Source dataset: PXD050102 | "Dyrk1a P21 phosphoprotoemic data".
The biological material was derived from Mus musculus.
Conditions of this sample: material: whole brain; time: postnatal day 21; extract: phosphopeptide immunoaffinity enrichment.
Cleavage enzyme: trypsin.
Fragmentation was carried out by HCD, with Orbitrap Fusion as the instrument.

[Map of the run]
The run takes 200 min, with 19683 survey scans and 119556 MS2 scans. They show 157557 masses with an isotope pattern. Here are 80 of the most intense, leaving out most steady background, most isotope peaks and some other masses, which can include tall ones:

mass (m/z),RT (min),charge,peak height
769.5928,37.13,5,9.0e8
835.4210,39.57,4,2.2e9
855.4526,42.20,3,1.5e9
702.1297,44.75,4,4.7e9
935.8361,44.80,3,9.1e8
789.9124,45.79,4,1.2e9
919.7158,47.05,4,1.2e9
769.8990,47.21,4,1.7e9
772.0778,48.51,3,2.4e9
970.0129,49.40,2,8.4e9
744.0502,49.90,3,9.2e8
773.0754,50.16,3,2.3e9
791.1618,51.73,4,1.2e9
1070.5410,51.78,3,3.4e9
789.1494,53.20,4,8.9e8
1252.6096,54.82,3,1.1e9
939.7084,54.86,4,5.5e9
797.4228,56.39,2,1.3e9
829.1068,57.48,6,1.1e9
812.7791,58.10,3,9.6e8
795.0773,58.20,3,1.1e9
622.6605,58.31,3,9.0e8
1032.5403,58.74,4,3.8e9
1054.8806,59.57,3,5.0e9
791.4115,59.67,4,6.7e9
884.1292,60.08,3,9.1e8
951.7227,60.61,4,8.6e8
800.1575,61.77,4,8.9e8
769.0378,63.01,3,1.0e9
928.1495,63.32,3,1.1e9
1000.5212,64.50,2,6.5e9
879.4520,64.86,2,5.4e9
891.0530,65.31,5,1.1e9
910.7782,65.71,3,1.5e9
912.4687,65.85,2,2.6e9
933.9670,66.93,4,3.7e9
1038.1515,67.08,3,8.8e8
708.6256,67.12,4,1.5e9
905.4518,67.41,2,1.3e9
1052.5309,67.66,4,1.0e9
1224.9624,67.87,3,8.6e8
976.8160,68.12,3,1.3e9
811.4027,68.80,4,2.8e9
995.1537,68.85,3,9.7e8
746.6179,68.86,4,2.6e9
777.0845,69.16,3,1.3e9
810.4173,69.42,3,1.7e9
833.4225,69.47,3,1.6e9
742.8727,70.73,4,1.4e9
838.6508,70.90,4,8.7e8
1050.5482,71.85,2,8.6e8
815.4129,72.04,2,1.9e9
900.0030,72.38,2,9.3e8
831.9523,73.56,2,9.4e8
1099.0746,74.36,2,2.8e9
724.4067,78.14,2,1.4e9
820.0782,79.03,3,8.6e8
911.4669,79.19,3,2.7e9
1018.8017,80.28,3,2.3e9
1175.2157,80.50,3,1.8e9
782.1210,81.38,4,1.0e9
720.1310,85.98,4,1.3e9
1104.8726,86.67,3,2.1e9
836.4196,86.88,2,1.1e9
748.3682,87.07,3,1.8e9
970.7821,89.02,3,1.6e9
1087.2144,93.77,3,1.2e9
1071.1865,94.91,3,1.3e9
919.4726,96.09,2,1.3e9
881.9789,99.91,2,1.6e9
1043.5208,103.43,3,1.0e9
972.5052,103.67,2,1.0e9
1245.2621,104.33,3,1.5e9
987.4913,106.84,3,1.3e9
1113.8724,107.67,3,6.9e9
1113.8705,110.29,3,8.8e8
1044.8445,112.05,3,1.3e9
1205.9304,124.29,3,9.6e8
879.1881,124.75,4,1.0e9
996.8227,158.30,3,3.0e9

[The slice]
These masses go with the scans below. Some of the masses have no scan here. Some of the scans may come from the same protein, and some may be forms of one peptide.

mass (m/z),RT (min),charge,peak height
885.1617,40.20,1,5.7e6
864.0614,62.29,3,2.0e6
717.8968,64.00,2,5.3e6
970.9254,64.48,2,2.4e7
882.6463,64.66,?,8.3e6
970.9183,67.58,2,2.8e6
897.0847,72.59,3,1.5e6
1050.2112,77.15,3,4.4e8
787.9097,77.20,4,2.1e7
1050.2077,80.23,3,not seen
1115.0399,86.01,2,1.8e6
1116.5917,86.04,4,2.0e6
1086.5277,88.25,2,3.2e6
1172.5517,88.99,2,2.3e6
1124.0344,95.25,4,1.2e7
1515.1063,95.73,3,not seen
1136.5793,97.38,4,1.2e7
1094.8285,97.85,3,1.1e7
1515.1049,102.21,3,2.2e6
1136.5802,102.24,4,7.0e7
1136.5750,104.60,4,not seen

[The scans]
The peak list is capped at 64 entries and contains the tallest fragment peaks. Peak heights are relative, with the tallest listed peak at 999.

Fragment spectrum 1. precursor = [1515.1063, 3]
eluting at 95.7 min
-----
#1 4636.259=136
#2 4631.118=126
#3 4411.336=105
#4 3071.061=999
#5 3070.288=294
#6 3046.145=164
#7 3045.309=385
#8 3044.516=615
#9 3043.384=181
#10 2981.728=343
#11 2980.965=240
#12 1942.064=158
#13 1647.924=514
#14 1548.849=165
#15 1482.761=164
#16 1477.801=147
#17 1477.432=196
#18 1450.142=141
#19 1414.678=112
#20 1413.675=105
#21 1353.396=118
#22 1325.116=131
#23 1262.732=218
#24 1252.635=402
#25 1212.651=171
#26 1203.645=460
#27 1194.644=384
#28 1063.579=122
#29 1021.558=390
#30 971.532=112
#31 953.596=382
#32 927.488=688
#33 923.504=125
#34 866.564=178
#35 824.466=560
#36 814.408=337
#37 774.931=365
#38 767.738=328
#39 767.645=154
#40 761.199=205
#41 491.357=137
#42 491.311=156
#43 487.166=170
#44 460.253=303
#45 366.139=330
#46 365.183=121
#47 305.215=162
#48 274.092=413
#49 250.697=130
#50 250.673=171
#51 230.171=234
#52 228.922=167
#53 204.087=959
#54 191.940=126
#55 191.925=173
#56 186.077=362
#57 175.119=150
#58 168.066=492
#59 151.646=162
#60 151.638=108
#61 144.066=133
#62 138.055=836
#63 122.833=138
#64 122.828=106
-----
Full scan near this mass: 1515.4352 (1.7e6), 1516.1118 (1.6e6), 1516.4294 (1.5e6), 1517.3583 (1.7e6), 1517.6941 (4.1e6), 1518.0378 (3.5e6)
Fragment annotation:
175.119 y1
460.253 y4
814.408 y7
927.488 y8
1413.675 y12
923.504 y13^2
1021.558 y15^2
1252.635 y19^2
866.564 b2
953.596 b3
1262.732 b6
1477.801 b8
1548.849 b9
774.931 b9^2
1647.924 b10
824.466 b10^2
1203.645 y19-H3PO4^2
1942.064 b13-H3PO4
971.532 b13-H3PO4^2
305.215 whole tag
1414.678 y12 iso1
Possible peptides:
1) (tmtpro)-EK(tmtpro)SPPDQSAVPNT(ph)PPST(ph)PVK(tmtpro)LEEDLPQEPTSR (prob. 70%)
2) (tmtpro)-EK(tmtpro)SPPDQSAVPNT(ph)PPS(ph)TPVK(tmtpro)LEEDLPQEPTSR (prob. 20%)
The site of the modification is ambiguous.
Protein: Alpha-adducin (Add1, Q9QYC0)

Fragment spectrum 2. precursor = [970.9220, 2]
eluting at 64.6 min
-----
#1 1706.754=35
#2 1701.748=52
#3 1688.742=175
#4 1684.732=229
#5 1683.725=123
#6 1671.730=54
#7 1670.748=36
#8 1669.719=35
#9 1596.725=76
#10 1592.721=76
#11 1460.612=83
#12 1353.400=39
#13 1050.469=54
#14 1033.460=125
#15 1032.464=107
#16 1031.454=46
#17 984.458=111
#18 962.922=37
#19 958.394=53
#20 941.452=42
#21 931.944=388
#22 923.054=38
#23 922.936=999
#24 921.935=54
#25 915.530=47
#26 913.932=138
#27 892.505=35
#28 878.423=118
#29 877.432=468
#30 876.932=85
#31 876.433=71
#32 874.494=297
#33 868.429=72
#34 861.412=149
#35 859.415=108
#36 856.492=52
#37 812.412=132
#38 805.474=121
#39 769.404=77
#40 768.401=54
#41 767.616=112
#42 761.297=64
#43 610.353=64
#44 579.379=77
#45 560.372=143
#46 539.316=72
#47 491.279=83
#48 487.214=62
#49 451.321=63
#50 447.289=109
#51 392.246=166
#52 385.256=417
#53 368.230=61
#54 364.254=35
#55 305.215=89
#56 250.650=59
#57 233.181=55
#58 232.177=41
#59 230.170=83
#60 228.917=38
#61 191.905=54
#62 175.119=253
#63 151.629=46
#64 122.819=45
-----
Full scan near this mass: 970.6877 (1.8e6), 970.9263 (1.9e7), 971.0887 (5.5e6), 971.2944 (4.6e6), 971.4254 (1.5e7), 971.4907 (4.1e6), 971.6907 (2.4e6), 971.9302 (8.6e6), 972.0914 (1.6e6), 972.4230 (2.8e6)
Fragment annotation:
175.119 y1
385.256 y3
392.246 b1
539.316 b2
610.353 b3
812.412 b5
984.458 b7
368.230 y3-NH3
859.415 y8-H3PO4
1031.454 y10-H3PO4
364.254 a1
921.935 precursor-H3PO4^2
305.215 whole tag
Possible peptides:
1) (tmtpro)-SFASDGDSGTC(cam)S(ph)PLR (prob. 65%)
2) (tmtpro)-SFASDGDS(ph)GTC(cam)SPLR (prob. 25%)
3) (tmtpro)-SFASDGDSGT(ph)C(cam)SPLR (prob. 5%)
The site of the modification is ambiguous.
Protein: Alpha-adducin (Add1, Q9QYC0)

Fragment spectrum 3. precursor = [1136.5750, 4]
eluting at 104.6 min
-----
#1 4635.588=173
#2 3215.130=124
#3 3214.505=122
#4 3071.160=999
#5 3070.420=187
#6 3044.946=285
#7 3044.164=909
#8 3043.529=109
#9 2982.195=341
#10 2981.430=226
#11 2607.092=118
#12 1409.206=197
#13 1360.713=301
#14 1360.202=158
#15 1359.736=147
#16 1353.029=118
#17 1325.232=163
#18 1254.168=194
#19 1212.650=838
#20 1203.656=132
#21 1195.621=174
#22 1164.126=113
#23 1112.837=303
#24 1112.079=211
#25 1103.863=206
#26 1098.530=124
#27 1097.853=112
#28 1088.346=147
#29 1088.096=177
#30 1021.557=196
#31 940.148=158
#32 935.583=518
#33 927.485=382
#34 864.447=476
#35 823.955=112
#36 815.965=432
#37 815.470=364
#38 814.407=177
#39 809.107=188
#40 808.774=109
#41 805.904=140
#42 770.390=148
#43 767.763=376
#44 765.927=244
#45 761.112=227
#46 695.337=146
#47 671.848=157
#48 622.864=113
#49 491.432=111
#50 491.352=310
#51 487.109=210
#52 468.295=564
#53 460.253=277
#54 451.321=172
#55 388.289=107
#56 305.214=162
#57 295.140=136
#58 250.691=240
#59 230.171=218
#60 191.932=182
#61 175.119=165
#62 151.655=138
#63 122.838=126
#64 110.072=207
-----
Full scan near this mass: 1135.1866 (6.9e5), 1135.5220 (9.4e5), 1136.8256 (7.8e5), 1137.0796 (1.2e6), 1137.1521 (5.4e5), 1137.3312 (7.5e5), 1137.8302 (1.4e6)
Fragment annotation:
175.119 y1
460.253 y4
814.407 y7
927.485 y8
1021.557 y15^2
1164.126 y18^2
1212.650 y19^2
808.774 y19^3
671.848 b6^2
864.447 b10^2
1203.656 y19-H2O^2
1254.168 y20-H3PO4^2
1359.736 y22-H3PO4^2
935.583 b3-H3PO4
468.295 b3-H3PO4^2
622.864 b6-H3PO4^2
770.390 b8-H2O^2
765.927 b9-H3PO4^2
805.904 b9-H2O^2
815.470 b10-H3PO4^2
1112.079 precursor-H3PO4^4
305.214 whole tag
809.107 y19^3 iso1
815.965 b10-H3PO4^2 iso1
Possible peptides:
1) (tmtpro)-EK(tmtpro)S(ph)PPDQSAVPNT(ph)PPSTPVK(tmtpro)LEEDLPQEPTSR (prob. 85%)
2) anything else (prob. 15%)
Protein: Alpha-adducin (Add1, Q9QYC0)

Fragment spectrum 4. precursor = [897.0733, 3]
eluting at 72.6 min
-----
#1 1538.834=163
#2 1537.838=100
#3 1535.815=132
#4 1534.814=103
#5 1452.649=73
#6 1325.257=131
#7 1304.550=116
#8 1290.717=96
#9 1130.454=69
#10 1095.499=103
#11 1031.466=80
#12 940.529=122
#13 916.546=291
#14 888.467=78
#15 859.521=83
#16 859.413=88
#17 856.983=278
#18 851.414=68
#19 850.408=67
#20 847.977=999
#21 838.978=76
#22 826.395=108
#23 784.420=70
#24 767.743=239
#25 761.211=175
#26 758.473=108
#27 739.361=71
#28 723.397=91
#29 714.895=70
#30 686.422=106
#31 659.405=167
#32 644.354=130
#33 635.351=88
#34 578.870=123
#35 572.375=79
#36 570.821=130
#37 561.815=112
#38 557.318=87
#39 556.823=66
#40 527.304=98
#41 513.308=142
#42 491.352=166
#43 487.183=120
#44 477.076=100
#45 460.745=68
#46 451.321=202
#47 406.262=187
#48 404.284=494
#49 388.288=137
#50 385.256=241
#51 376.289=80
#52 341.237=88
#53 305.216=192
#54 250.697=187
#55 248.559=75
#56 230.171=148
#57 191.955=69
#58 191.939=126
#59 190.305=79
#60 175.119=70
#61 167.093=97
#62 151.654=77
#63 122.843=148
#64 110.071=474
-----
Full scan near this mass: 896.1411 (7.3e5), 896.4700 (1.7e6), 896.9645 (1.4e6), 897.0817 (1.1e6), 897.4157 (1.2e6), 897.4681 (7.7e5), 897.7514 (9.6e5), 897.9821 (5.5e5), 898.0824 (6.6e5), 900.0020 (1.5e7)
Fragment annotation:
175.119 y1
385.256 y3
404.284 b1
572.375 b3
659.405 b4
758.473 b5
859.521 b6
916.546 b7
527.304 b8^2
570.821 b9^2
644.354 b10^2
723.397 b12^2
859.413 y8-H3PO4
1031.466 y10-H3PO4
1304.550 y13-H3PO4
561.815 b9-H2O^2
635.351 b10-H2O^2
376.289 a1
110.071 imm(H)
305.216 whole tag
Possible peptides:
1) (tmtpro)-VPASVTGHSFASDGDSGTC(cam)S(ph)PLR (prob. 75%)
2) (tmtpro)-VPASVTGHSFASDGDS(ph)GTC(cam)SPLR (prob. 20%)
3) (tmtpro)-VPASVTGHSFASDGDSGT(ph)C(cam)SPLR (prob. 5%)
The site of the modification is ambiguous.
Protein: Alpha-adducin (Add1, Q9QYC0)

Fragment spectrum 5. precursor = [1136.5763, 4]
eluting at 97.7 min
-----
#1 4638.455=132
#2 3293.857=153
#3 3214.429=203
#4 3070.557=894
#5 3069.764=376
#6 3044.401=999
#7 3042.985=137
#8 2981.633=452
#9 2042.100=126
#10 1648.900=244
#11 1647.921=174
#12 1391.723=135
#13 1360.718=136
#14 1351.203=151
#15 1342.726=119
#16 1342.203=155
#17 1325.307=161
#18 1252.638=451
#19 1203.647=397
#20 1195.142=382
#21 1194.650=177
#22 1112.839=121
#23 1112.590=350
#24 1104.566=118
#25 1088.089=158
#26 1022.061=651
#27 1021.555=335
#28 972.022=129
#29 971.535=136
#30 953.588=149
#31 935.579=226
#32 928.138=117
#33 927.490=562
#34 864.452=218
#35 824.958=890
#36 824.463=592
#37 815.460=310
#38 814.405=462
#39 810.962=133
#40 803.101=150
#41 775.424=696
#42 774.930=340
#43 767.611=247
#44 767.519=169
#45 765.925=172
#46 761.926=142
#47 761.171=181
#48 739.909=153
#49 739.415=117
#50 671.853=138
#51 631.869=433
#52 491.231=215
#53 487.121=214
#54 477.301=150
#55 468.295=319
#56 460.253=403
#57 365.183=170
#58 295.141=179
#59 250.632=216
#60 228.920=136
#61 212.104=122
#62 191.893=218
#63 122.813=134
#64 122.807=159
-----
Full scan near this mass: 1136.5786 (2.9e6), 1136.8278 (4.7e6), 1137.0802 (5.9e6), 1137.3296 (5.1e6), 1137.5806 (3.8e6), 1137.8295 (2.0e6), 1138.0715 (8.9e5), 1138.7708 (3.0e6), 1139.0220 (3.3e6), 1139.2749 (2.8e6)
The same precursor as scan 3, but 7 min earlier. A modification may sit on another residue here, which would move the fragments between the two sites. The peaks in common include that scan's y4, y7, y8 and y15^2.
Fragment annotation:
460.253 y4
814.405 y7
927.490 y8
2042.100 y15
1021.555 y15^2
1252.638 y19^2
953.588 b3
477.301 b3^2
631.869 b6^2
739.415 b8^2
774.930 b9^2
1647.921 b10
824.463 b10^2
1203.647 y19-H3PO4^2
935.579 b3-H2O
468.295 b3-H2O^2
765.925 b9-H2O^2
815.460 b10-H2O^2
971.535 b13-H3PO4^2
824.958 b10^2 iso1
1022.061 y15^2 iso1
Possible peptides:
1) (tmtpro)-EK(tmtpro)SPPDQSAVPNT(ph)PPST(ph)PVK(tmtpro)LEEDLPQEPTSR (prob. 60%)
2) (tmtpro)-EK(tmtpro)SPPDQSAVPNT(ph)PPS(ph)TPVK(tmtpro)LEEDLPQEPTSR (prob. 30%)
The site of the modification is ambiguous.
Protein: Alpha-adducin (Add1, Q9QYC0)

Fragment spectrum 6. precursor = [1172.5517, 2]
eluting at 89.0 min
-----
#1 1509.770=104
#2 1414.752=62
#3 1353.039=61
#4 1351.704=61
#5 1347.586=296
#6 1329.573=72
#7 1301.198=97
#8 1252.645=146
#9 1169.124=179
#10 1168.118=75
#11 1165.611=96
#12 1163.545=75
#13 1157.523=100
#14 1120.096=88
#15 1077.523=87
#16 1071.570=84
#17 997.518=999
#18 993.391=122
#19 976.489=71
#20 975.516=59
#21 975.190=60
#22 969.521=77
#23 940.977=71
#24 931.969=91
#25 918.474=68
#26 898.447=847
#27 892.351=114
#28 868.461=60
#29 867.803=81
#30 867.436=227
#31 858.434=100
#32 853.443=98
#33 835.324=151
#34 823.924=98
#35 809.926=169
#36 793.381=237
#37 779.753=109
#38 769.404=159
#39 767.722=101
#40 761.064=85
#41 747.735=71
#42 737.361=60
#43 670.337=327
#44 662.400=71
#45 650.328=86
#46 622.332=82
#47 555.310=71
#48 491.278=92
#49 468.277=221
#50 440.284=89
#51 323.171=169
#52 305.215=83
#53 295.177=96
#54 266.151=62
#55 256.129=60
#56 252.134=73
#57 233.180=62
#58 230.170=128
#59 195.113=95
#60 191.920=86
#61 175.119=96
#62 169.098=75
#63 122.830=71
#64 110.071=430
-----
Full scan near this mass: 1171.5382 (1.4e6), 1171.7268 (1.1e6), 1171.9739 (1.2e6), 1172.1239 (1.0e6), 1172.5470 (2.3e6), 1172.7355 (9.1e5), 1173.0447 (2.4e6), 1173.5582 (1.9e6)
Fragment annotation:
835.324 y8
892.351 y9
993.391 y10
1347.586 y14
468.277 b1
555.310 b2
670.337 b3
769.404 b4
898.447 b5
997.518 b6
1165.611 b8
1252.645 b9
1351.704 b10
1509.770 b12
823.924 b13^2
867.436 b14^2
940.977 b15^2
976.489 b16^2
1077.523 b18^2
1329.573 y14-H2O
858.434 b14-H2O^2
931.969 b15-H2O^2
440.284 a1
969.521 a6
1163.545 precursor-H2O^2
169.098 PA internal
256.129 PAS internal
110.071 imm(H)
305.215 whole tag
Possible peptides:
1) (tmtpro)-YSDVEVPASVTGHSFASDGD (prob. 99%)
Protein: Alpha-adducin (Add1, Q9QYC0)

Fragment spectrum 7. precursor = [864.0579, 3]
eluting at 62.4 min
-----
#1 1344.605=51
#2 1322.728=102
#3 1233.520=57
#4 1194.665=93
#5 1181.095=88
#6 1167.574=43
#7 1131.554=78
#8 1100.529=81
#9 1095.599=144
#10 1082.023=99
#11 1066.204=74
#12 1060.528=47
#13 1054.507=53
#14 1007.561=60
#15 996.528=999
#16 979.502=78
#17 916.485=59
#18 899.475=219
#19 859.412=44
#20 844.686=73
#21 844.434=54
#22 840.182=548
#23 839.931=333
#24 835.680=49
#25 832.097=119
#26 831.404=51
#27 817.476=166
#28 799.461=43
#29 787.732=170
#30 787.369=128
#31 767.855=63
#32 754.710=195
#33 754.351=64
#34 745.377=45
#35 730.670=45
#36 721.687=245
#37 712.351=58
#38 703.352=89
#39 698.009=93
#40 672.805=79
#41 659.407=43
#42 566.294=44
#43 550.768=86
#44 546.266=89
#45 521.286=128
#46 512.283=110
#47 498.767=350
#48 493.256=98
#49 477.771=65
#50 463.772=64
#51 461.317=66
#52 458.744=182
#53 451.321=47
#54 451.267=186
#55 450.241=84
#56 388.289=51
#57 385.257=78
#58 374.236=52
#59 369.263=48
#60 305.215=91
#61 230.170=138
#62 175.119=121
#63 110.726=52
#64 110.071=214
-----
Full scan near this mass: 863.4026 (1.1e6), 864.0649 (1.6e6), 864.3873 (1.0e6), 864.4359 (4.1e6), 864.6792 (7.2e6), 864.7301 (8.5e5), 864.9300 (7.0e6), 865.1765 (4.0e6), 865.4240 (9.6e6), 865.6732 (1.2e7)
Fragment annotation:
175.119 y1
385.257 y3
659.407 b4
817.476 b6
477.771 b7^2
521.286 b8^2
859.412 y8-H3PO4
1233.520 y12-H3PO4
799.461 b6-H2O
512.283 b8-H2O^2
831.404 precursor-H3PO4^3
110.071 imm(H)
305.215 whole tag
Possible peptides:
1) (tmtpro)-PASVTGHSFASDGDSGTC(cam)S(ph)PLR (prob. 60%)
2) (tmtpro)-PASVTGHSFASDGDS(ph)GTC(cam)SPLR (prob. 20%)
3) (tmtpro)-PASVTGHSFASDGDSGT(ph)C(cam)SPLR (prob. 10%)
4) anything else (prob. 10%)
The site of the modification is ambiguous.
Protein: Alpha-adducin (Add1, Q9QYC0)

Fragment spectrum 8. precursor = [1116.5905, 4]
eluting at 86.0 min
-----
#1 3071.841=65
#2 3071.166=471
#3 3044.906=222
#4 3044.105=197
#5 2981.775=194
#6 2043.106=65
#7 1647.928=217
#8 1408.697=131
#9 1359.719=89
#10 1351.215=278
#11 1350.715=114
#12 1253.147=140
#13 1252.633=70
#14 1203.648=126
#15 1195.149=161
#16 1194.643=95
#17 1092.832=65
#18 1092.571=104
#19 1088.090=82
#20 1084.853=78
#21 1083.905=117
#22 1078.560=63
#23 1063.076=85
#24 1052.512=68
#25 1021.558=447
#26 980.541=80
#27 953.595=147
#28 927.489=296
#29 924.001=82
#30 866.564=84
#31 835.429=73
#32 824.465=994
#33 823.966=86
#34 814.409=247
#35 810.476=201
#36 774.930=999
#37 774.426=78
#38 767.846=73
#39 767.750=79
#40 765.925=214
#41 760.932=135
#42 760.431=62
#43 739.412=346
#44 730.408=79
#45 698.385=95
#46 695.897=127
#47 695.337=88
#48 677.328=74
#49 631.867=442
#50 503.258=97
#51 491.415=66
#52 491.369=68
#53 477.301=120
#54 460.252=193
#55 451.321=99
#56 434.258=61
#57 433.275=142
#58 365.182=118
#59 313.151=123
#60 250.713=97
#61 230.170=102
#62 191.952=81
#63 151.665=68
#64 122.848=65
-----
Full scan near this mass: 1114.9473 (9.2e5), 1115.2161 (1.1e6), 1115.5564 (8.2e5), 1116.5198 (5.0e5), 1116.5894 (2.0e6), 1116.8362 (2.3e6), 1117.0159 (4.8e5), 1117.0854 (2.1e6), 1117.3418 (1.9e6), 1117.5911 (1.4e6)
Compared with scan 3, this peptide measures about 79.94 Da lighter. Shared peaks include that scan's y4, y7, y8 and y15^2. Moved by the same mass, divided by the ion's charge: scan 3's b6^2 to 631.867, b10^2 to 824.465.
Fragment annotation:
460.252 y4
814.409 y7
927.489 y8
1021.558 y15^2
1252.633 y19^2
835.429 y19^3
1408.697 y22^2
434.258 b1
866.564 b2
953.595 b3
477.301 b3^2
631.867 b6^2
695.897 b7^2
739.412 b8^2
774.930 b9^2
1647.928 b10
824.465 b10^2
980.541 b13^2
1063.076 y16-H3PO4^2
1203.648 y19-H3PO4^2
1359.719 y22-H3PO4^2
730.408 b8-H2O^2
765.925 b9-H2O^2
313.151 PNT internal
Possible peptides:
1) (tmtpro)-EK(tmtpro)SPPDQSAVPNTPPST(ph)PVK(tmtpro)LEEDLPQEPTSR (prob. 85%)
2) anything else (prob. 15%)
Protein: Alpha-adducin (Add1, Q9QYC0)

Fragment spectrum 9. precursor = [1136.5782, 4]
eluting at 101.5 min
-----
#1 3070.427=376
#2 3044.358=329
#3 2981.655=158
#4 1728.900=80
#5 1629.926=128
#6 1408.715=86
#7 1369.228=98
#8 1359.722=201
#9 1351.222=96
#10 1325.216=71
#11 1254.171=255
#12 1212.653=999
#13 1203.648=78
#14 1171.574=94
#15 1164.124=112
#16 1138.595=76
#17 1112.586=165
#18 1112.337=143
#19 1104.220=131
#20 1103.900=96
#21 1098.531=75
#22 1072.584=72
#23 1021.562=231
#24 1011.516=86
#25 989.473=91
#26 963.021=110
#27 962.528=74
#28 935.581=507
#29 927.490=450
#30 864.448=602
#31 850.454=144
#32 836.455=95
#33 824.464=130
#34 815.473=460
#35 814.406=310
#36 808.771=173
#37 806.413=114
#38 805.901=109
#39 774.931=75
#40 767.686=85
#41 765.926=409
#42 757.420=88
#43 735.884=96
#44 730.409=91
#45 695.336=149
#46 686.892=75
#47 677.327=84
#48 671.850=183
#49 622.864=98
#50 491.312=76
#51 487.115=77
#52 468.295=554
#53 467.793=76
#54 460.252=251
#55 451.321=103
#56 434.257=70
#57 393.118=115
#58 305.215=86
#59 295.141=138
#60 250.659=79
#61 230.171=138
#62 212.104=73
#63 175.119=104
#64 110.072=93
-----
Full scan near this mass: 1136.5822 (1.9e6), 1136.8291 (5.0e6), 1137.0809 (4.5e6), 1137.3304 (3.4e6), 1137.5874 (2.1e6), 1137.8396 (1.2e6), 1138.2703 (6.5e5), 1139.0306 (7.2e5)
The same precursor as scan 3, but 3 min earlier. Shared peaks include that scan's y1, y4, y7, y8, y15^2, y18^2, y19^2 and y19^3.
Fragment annotation:
175.119 y1
460.252 y4
814.406 y7
927.490 y8
1021.562 y15^2
1164.124 y18^2
1212.653 y19^2
808.771 y19^3
1408.715 y22^2
434.257 b1
671.850 b6^2
735.884 b7^2
864.448 b10^2
1203.648 y19-H2O^2
1254.171 y20-H3PO4^2
1359.722 y22-H3PO4^2
935.581 b3-H3PO4
468.295 b3-H3PO4^2
622.864 b6-H3PO4^2
686.892 b7-H3PO4^2
730.409 b8-H3PO4^2
765.926 b9-H3PO4^2
1629.926 b10-H3PO4
1011.516 b13-H3PO4^2
212.104 PN internal
393.118 PNT(ph) internal
305.215 whole tag
Possible peptides:
1) (tmtpro)-EK(tmtpro)S(ph)PPDQSAVPNT(ph)PPSTPVK(tmtpro)LEEDLPQEPTSR (prob. 98%)
Protein: Alpha-adducin (Add1, Q9QYC0)

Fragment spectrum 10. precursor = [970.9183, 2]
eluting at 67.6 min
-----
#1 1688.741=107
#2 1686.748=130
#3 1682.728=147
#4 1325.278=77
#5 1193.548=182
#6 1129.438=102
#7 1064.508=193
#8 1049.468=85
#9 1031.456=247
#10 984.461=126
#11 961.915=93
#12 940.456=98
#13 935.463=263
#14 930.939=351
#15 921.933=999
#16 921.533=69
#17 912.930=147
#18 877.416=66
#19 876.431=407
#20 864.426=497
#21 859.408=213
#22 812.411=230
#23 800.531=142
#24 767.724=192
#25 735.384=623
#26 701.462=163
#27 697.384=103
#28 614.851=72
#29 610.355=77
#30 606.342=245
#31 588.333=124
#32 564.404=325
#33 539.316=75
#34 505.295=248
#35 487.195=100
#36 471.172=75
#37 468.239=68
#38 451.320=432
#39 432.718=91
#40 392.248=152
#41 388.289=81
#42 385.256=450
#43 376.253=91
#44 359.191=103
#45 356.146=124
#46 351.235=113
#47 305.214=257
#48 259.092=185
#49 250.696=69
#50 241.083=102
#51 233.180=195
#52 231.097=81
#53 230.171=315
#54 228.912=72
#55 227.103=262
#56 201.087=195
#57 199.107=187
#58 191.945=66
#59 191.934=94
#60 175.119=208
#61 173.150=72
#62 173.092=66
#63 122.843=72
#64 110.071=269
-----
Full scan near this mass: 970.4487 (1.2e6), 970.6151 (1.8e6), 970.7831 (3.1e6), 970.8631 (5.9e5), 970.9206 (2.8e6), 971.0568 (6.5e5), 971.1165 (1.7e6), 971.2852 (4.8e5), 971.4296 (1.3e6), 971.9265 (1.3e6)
Fragment annotation:
175.119 y1
385.256 y3
1129.438 y10
392.248 b1
539.316 b2
610.355 b3
697.384 b4
812.411 b5
984.461 b7
859.408 y8-H3PO4
1031.456 y10-H3PO4
921.933 precursor-H3PO4^2
961.915 precursor-H2O^2
305.214 whole tag
Possible peptides:
1) (tmtpro)-SFASDGDSGTC(cam)S(ph)PLR (prob. 70%)
2) (tmtpro)-SFASDGDS(ph)GTC(cam)SPLR (prob. 20%)
3) (tmtpro)-SFASDGDSGT(ph)C(cam)SPLR (prob. 5%)
The site of the modification is ambiguous.
Protein: Alpha-adducin (Add1, Q9QYC0)

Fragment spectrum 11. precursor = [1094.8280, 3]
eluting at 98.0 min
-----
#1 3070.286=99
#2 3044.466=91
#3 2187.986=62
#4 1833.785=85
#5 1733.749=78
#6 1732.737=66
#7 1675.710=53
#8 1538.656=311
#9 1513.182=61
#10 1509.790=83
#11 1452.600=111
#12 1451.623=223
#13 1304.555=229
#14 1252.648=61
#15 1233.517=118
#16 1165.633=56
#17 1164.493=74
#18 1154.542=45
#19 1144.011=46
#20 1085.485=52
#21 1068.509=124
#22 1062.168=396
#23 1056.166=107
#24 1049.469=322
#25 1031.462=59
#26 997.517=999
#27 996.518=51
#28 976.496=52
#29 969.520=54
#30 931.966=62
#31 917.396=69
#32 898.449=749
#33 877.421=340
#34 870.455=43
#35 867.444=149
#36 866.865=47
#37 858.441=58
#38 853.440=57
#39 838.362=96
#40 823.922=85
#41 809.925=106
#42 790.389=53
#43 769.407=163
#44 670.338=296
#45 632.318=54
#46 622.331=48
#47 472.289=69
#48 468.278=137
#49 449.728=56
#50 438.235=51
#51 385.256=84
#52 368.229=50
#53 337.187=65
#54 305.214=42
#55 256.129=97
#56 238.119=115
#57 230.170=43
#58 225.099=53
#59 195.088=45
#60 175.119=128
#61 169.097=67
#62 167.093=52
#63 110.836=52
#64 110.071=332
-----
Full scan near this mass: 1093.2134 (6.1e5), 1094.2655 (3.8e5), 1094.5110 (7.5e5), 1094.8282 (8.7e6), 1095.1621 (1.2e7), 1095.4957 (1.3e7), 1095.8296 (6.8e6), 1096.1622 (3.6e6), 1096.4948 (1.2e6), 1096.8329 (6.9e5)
Compared with scan 6, this peptide measures about 938.37 Da heavier. Shared peaks include that scan's b4, b5, b6, b9, b12, b13^2, b14^2 and b16^2.
Fragment annotation:
175.119 y1
385.256 y3
472.289 y4
632.318 y5
790.389 y7
877.421 y8
1049.469 y10
1164.493 y11
468.278 b1
670.338 b3
769.407 b4
898.449 b5
997.517 b6
1252.648 b9
1509.790 b12
823.922 b13^2
867.444 b14^2
976.496 b16^2
368.229 y3-NH3
1031.462 y10-H2O
1233.517 y12-H3PO4
1304.555 y13-H3PO4
1451.623 y14-H3PO4
1538.656 y15-H3PO4
1675.710 y16-H3PO4
838.362 y16-H3PO4^2
1732.737 y17-H3PO4
866.865 y17-H3PO4^2
1833.785 y18-H3PO4
917.396 y18-H3PO4^2
2187.986 y22-H3PO4
858.441 b14-H2O^2
931.966 b15-H2O^2
1068.509 b18-H3PO4^2
1154.542 b20-H3PO4^2
870.455 a5
969.520 a6
1062.168 precursor-H3PO4^3
167.093 GH-CO internal
169.097 PA internal
195.088 GH internal
225.099 HS internal
238.119 PAS-H2O internal
256.129 PAS internal
110.071 imm(H)
305.214 whole tag
1733.749 y17-H3PO4 iso1
Possible peptides:
1) (tmtpro)-YSDVEVPASVTGHSFAS(ph)DGDSGTC(cam)SPLR (prob. 99%)
Protein: Alpha-adducin (Add1, Q9QYC0)

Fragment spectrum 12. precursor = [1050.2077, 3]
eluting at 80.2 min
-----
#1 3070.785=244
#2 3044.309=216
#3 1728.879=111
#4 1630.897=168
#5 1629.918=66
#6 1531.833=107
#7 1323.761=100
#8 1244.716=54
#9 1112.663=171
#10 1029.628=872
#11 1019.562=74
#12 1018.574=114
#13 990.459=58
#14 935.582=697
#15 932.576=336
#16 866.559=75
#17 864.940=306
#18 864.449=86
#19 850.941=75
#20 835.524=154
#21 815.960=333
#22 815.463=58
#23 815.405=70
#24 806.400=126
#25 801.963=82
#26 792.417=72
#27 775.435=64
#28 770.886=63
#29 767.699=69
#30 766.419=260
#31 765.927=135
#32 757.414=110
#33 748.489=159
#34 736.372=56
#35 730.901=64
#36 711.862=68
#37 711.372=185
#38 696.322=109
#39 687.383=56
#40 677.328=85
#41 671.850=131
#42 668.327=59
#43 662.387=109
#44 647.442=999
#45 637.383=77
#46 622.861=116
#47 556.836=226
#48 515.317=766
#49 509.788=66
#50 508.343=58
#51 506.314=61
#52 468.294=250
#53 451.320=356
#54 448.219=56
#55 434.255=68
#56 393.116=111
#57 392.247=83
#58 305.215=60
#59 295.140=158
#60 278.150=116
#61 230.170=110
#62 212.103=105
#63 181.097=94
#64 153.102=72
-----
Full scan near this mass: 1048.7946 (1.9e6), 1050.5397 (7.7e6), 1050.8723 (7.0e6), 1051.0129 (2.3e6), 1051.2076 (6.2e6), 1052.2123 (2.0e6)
Relative to scan 3, the neutral mass is about 1394.67 Da lighter. Recurring here: scan 3's b6^2 and b10^2. Moved by the same mass, divided by the ion's charge: scan 3's y19^2 to 515.317 (y7^2 here).
Fragment annotation:
451.320 y1
647.442 y3
748.489 y4
835.524 y5
932.576 y6
1029.628 y7
515.317 y7^2
711.372 y10^2
434.255 b1
866.559 b2
671.850 b6^2
864.449 b10^2
506.314 y7-H2O^2
1112.663 y8-H3PO4
556.836 y8-H3PO4^2
1323.761 y10-H3PO4
662.387 y10-H3PO4^2
935.582 b3-H3PO4
468.294 b3-H3PO4^2
1244.716 b6-H3PO4
622.861 b6-H3PO4^2
770.886 b8-NH3^2
765.927 b9-H3PO4^2
806.400 b9-NH3^2
1629.918 b10-H3PO4
815.463 b10-H3PO4^2
212.103 PN internal
393.116 PNT(ph) internal
305.215 whole tag
Possible peptides:
1) (tmtpro)-EK(tmtpro)S(ph)PPDQSAVPNT(ph)PPSTPVK(tmtpro) (prob. 99%)
Protein: Alpha-adducin (Add1, Q9QYC0)

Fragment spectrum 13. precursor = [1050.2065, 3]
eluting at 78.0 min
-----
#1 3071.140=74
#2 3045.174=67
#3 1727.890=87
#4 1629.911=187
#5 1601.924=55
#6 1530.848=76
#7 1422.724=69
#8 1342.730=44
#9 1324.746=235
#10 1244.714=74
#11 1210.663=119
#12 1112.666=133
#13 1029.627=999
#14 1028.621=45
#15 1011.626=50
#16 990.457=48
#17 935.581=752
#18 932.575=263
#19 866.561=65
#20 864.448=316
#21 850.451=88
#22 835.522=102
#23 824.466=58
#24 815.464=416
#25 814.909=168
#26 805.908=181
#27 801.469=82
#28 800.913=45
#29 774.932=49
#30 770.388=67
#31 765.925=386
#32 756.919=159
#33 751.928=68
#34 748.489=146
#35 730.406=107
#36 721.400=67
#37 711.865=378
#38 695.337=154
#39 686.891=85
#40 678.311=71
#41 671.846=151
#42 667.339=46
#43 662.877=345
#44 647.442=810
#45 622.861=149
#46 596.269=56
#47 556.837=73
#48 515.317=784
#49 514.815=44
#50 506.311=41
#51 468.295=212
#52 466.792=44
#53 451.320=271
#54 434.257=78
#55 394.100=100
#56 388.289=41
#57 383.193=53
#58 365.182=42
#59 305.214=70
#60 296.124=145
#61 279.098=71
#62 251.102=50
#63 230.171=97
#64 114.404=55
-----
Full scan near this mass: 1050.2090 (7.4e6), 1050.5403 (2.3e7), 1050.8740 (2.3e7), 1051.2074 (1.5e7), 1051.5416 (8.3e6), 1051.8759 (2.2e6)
The same precursor as scan 12, but 2 min earlier. The peaks in common include scan 12's b10^2, y1, y3, y4, y5, y6, y7 and y7^2.
Fragment annotation:
451.320 y1
647.442 y3
748.489 y4
835.522 y5
932.575 y6
466.792 y6^2
1029.627 y7
515.317 y7^2
434.257 b1
866.561 b2
671.846 b6^2
814.909 b9^2
1727.890 b10
864.448 b10^2
1011.626 y7-H2O
506.311 y7-H2O^2
1112.666 y8-H3PO4
556.837 y8-H3PO4^2
935.581 b3-H3PO4
468.295 b3-H3PO4^2
1244.714 b6-H3PO4
622.861 b6-H3PO4^2
686.891 b7-H3PO4^2
730.406 b8-H3PO4^2
770.388 b8-H2O^2
1530.848 b9-H3PO4
765.925 b9-H3PO4^2
805.908 b9-H2O^2
1629.911 b10-H3PO4
815.464 b10-H3PO4^2
383.193 PPST internal
596.269 PPDQSA internal
305.214 whole tag
Possible peptides:
1) (tmtpro)-EK(tmtpro)S(ph)PPDQSAVPNT(ph)PPSTPVK(tmtpro) (prob. 99%)
Protein: Alpha-adducin (Add1, Q9QYC0)

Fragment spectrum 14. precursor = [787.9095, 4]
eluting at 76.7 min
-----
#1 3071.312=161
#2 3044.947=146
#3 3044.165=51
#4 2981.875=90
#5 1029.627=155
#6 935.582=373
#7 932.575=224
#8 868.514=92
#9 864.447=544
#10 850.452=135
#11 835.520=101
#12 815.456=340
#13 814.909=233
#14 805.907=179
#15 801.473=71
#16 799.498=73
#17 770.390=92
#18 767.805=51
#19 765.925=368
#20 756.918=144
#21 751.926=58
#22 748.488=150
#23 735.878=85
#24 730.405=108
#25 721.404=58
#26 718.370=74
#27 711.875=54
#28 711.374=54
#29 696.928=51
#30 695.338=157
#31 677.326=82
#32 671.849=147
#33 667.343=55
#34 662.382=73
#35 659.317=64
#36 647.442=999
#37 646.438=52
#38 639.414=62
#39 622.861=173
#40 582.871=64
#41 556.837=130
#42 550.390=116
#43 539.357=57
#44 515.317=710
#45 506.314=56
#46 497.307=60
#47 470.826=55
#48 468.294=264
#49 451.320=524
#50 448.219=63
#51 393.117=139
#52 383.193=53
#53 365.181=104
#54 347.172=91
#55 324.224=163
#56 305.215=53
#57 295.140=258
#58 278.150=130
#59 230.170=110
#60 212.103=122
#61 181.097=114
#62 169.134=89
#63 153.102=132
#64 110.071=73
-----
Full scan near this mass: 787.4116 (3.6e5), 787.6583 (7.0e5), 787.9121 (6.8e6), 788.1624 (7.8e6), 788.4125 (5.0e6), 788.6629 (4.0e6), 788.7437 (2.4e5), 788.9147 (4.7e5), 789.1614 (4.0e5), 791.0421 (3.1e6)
The same neutral mass as scan 12, in a different charge state, but 4 min earlier. The peaks in common include scan 12's y1, y3, y4, y5, y6, y7, y7^2 and y10^2.
Fragment annotation:
451.320 y1
550.390 y2
647.442 y3
324.224 y3^2
748.488 y4
835.520 y5
932.575 y6
1029.627 y7
515.317 y7^2
711.374 y10^2
671.849 b6^2
735.878 b7^2
814.909 b9^2
864.447 b10^2
506.314 y7-H2O^2
556.837 y8-H3PO4^2
662.382 y10-H3PO4^2
935.582 b3-H3PO4
468.294 b3-H3PO4^2
622.861 b6-H3PO4^2
730.405 b8-H3PO4^2
770.390 b8-H2O^2
765.925 b9-H3PO4^2
805.907 b9-H2O^2
815.456 b10-H3PO4^2
212.103 PN internal
383.193 PPST internal
393.117 PNT(ph) internal
305.215 whole tag
711.875 y10^2 iso1
Possible peptides:
1) (tmtpro)-EK(tmtpro)S(ph)PPDQSAVPNT(ph)PPSTPVK(tmtpro) (prob. 99%)
Protein: Alpha-adducin (Add1, Q9QYC0)

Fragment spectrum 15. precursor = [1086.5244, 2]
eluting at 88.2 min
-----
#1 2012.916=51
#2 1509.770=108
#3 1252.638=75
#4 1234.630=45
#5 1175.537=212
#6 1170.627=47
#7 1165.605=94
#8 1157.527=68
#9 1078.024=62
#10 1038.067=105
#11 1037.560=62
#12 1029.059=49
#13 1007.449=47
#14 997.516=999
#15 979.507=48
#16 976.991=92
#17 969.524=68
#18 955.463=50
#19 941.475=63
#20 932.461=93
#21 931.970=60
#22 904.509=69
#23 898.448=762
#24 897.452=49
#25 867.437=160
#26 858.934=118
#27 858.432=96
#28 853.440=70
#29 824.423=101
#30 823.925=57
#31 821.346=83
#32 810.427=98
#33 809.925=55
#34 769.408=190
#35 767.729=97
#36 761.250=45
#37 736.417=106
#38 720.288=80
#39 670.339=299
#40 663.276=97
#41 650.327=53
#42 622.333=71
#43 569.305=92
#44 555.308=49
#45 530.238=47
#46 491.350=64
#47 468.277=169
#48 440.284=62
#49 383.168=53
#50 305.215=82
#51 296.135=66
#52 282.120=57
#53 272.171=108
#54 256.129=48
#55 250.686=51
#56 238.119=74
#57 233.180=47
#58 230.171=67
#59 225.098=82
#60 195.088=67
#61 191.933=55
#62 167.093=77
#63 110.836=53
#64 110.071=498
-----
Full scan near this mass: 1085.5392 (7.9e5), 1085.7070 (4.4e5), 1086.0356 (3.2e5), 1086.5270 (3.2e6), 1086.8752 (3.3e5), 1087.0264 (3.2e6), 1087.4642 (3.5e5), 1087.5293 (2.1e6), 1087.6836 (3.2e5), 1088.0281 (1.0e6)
Against scan 6, the neutral mass is about 172.05 Da lighter. Recurring here: that scan's b4, b5, b6, b8, b9, b12, b13^2 and b14^2. Shifted by that mass: that scan's y8 to 663.276 (y6 here), y9 to 720.288 (y7 here), y10 to 821.346 (y8 here), y14 to 1175.537 (y12 here).
Fragment annotation:
663.276 y6
720.288 y7
821.346 y8
1007.449 y10
1175.537 y12
468.277 b1
555.308 b2
670.339 b3
769.408 b4
898.448 b5
997.516 b6
1165.605 b8
1252.638 b9
1509.770 b12
823.925 b13^2
867.437 b14^2
1157.527 y12-H2O
979.507 b6-H2O
1234.630 b9-H2O
858.432 b14-H2O^2
931.970 b15-H2O^2
440.284 a1
969.524 a6
1078.024 precursor-NH3^2
167.093 GH-CO internal
195.088 GH internal
225.098 HS internal
238.119 PAS-H2O internal
256.129 PAS internal
282.120 GHS internal
296.135 TGH internal
383.168 TGHS internal
110.071 imm(H)
305.215 whole tag
824.423 b13^2 iso1
858.934 b14-H2O^2 iso1
Possible peptides:
1) (tmtpro)-YSDVEVPASVTGHSFASD (prob. 99%)
Protein: Alpha-adducin (Add1, Q9QYC0)

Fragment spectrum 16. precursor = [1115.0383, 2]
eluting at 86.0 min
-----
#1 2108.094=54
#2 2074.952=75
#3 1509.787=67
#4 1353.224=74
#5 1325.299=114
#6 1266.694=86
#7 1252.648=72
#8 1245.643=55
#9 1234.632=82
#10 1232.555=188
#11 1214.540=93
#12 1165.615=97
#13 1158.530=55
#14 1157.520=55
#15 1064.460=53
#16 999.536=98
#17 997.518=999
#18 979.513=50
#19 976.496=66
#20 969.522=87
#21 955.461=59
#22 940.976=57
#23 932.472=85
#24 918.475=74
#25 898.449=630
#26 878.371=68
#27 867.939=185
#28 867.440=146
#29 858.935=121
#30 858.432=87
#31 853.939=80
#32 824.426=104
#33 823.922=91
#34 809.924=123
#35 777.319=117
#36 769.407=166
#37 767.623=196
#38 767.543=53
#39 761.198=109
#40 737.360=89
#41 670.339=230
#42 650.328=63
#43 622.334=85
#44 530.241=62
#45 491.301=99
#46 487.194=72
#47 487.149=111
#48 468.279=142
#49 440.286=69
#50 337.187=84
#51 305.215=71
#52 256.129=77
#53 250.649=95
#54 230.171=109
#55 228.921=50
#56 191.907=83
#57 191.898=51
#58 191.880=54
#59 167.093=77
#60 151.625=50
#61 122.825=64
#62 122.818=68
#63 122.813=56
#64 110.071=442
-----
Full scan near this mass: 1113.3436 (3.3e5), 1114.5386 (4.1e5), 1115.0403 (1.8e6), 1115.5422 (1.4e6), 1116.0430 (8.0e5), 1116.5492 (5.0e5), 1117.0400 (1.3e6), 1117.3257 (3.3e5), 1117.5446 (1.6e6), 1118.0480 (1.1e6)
Against scan 15, this peptide measures about 57.03 Da heavier. Shared peaks include scan 15's b4, b5, b6, b8, b9, b12, b13^2 and b14^2. Shifted by that mass: that scan's y7 to 777.319 (y8 here), y8 to 878.371 (y9 here), y10 to 1064.460 (y11 here), y12 to 1232.555 (y13 here).
Fragment annotation:
777.319 y8
878.371 y9
1064.460 y11
1232.555 y13
468.279 b1
670.339 b3
769.407 b4
898.449 b5
997.518 b6
1165.615 b8
1252.648 b9
1509.787 b12
823.922 b13^2
867.440 b14^2
940.976 b15^2
976.496 b16^2
1214.540 y13-H2O
979.513 b6-H2O
1234.632 b9-H2O
858.432 b14-H2O^2
440.286 a1
969.522 a6
256.129 PAS internal
110.071 imm(H)
305.215 whole tag
824.426 b13^2 iso1
858.935 b14-H2O^2 iso1
867.939 b14^2 iso1
Possible peptides:
1) (tmtpro)-YSDVEVPASVTGHSFASDG (prob. 99%)
Protein: Alpha-adducin (Add1, Q9QYC0)

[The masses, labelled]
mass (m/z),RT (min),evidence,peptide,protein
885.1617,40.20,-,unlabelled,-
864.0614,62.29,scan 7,(tmtpro)-PASVTGHSFASDGDSGTC(cam)S(ph)PLR (site uncertain),Add1
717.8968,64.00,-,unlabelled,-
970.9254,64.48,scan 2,(tmtpro)-SFASDGDSGTC(cam)S(ph)PLR (site uncertain),Add1
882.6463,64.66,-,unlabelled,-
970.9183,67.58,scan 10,(tmtpro)-SFASDGDSGTC(cam)S(ph)PLR (site uncertain),Add1
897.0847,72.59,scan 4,(tmtpro)-VPASVTGHSFASDGDSGTC(cam)S(ph)PLR (site uncertain),Add1
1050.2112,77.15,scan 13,(tmtpro)-EK(tmtpro)S(ph)PPDQSAVPNT(ph)PPSTPVK(tmtpro),Add1
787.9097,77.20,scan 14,(tmtpro)-EK(tmtpro)S(ph)PPDQSAVPNT(ph)PPSTPVK(tmtpro),Add1
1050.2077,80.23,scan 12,(tmtpro)-EK(tmtpro)S(ph)PPDQSAVPNT(ph)PPSTPVK(tmtpro),Add1
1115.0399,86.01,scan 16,(tmtpro)-YSDVEVPASVTGHSFASDG,Add1
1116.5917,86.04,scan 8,(tmtpro)-EK(tmtpro)SPPDQSAVPNTPPST(ph)PVK(tmtpro)LEEDLPQEPTSR,Add1
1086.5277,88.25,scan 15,(tmtpro)-YSDVEVPASVTGHSFASD,Add1
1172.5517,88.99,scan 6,(tmtpro)-YSDVEVPASVTGHSFASDGD,Add1
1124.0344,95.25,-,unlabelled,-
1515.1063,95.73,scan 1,(tmtpro)-EK(tmtpro)SPPDQSAVPNT(ph)PPST(ph)PVK(tmtpro)LEEDLPQEPTSR (site uncertain),Add1
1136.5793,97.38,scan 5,(tmtpro)-EK(tmtpro)SPPDQSAVPNT(ph)PPST(ph)PVK(tmtpro)LEEDLPQEPTSR (site uncertain),Add1
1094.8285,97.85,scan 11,(tmtpro)-YSDVEVPASVTGHSFAS(ph)DGDSGTC(cam)SPLR,Add1
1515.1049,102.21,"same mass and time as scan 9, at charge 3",(tmtpro)-EK(tmtpro)S(ph)PPDQSAVPNT(ph)PPSTPVK(tmtpro)LEEDLPQEPTSR,Add1
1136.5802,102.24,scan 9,(tmtpro)-EK(tmtpro)S(ph)PPDQSAVPNT(ph)PPSTPVK(tmtpro)LEEDLPQEPTSR,Add1
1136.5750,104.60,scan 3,(tmtpro)-EK(tmtpro)S(ph)PPDQSAVPNT(ph)PPSTPVK(tmtpro)LEEDLPQEPTSR,Add1

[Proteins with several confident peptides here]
- Scans 1, 2, 3, 4, 5, 6, 7, 8, 9, 10, 11, 12, 13, 14, 15 and 16: 9 peptides of Alpha-adducin (Add1, Q9QYC0). These scans cover residues 407-434 and 598-629 of its 735 residues.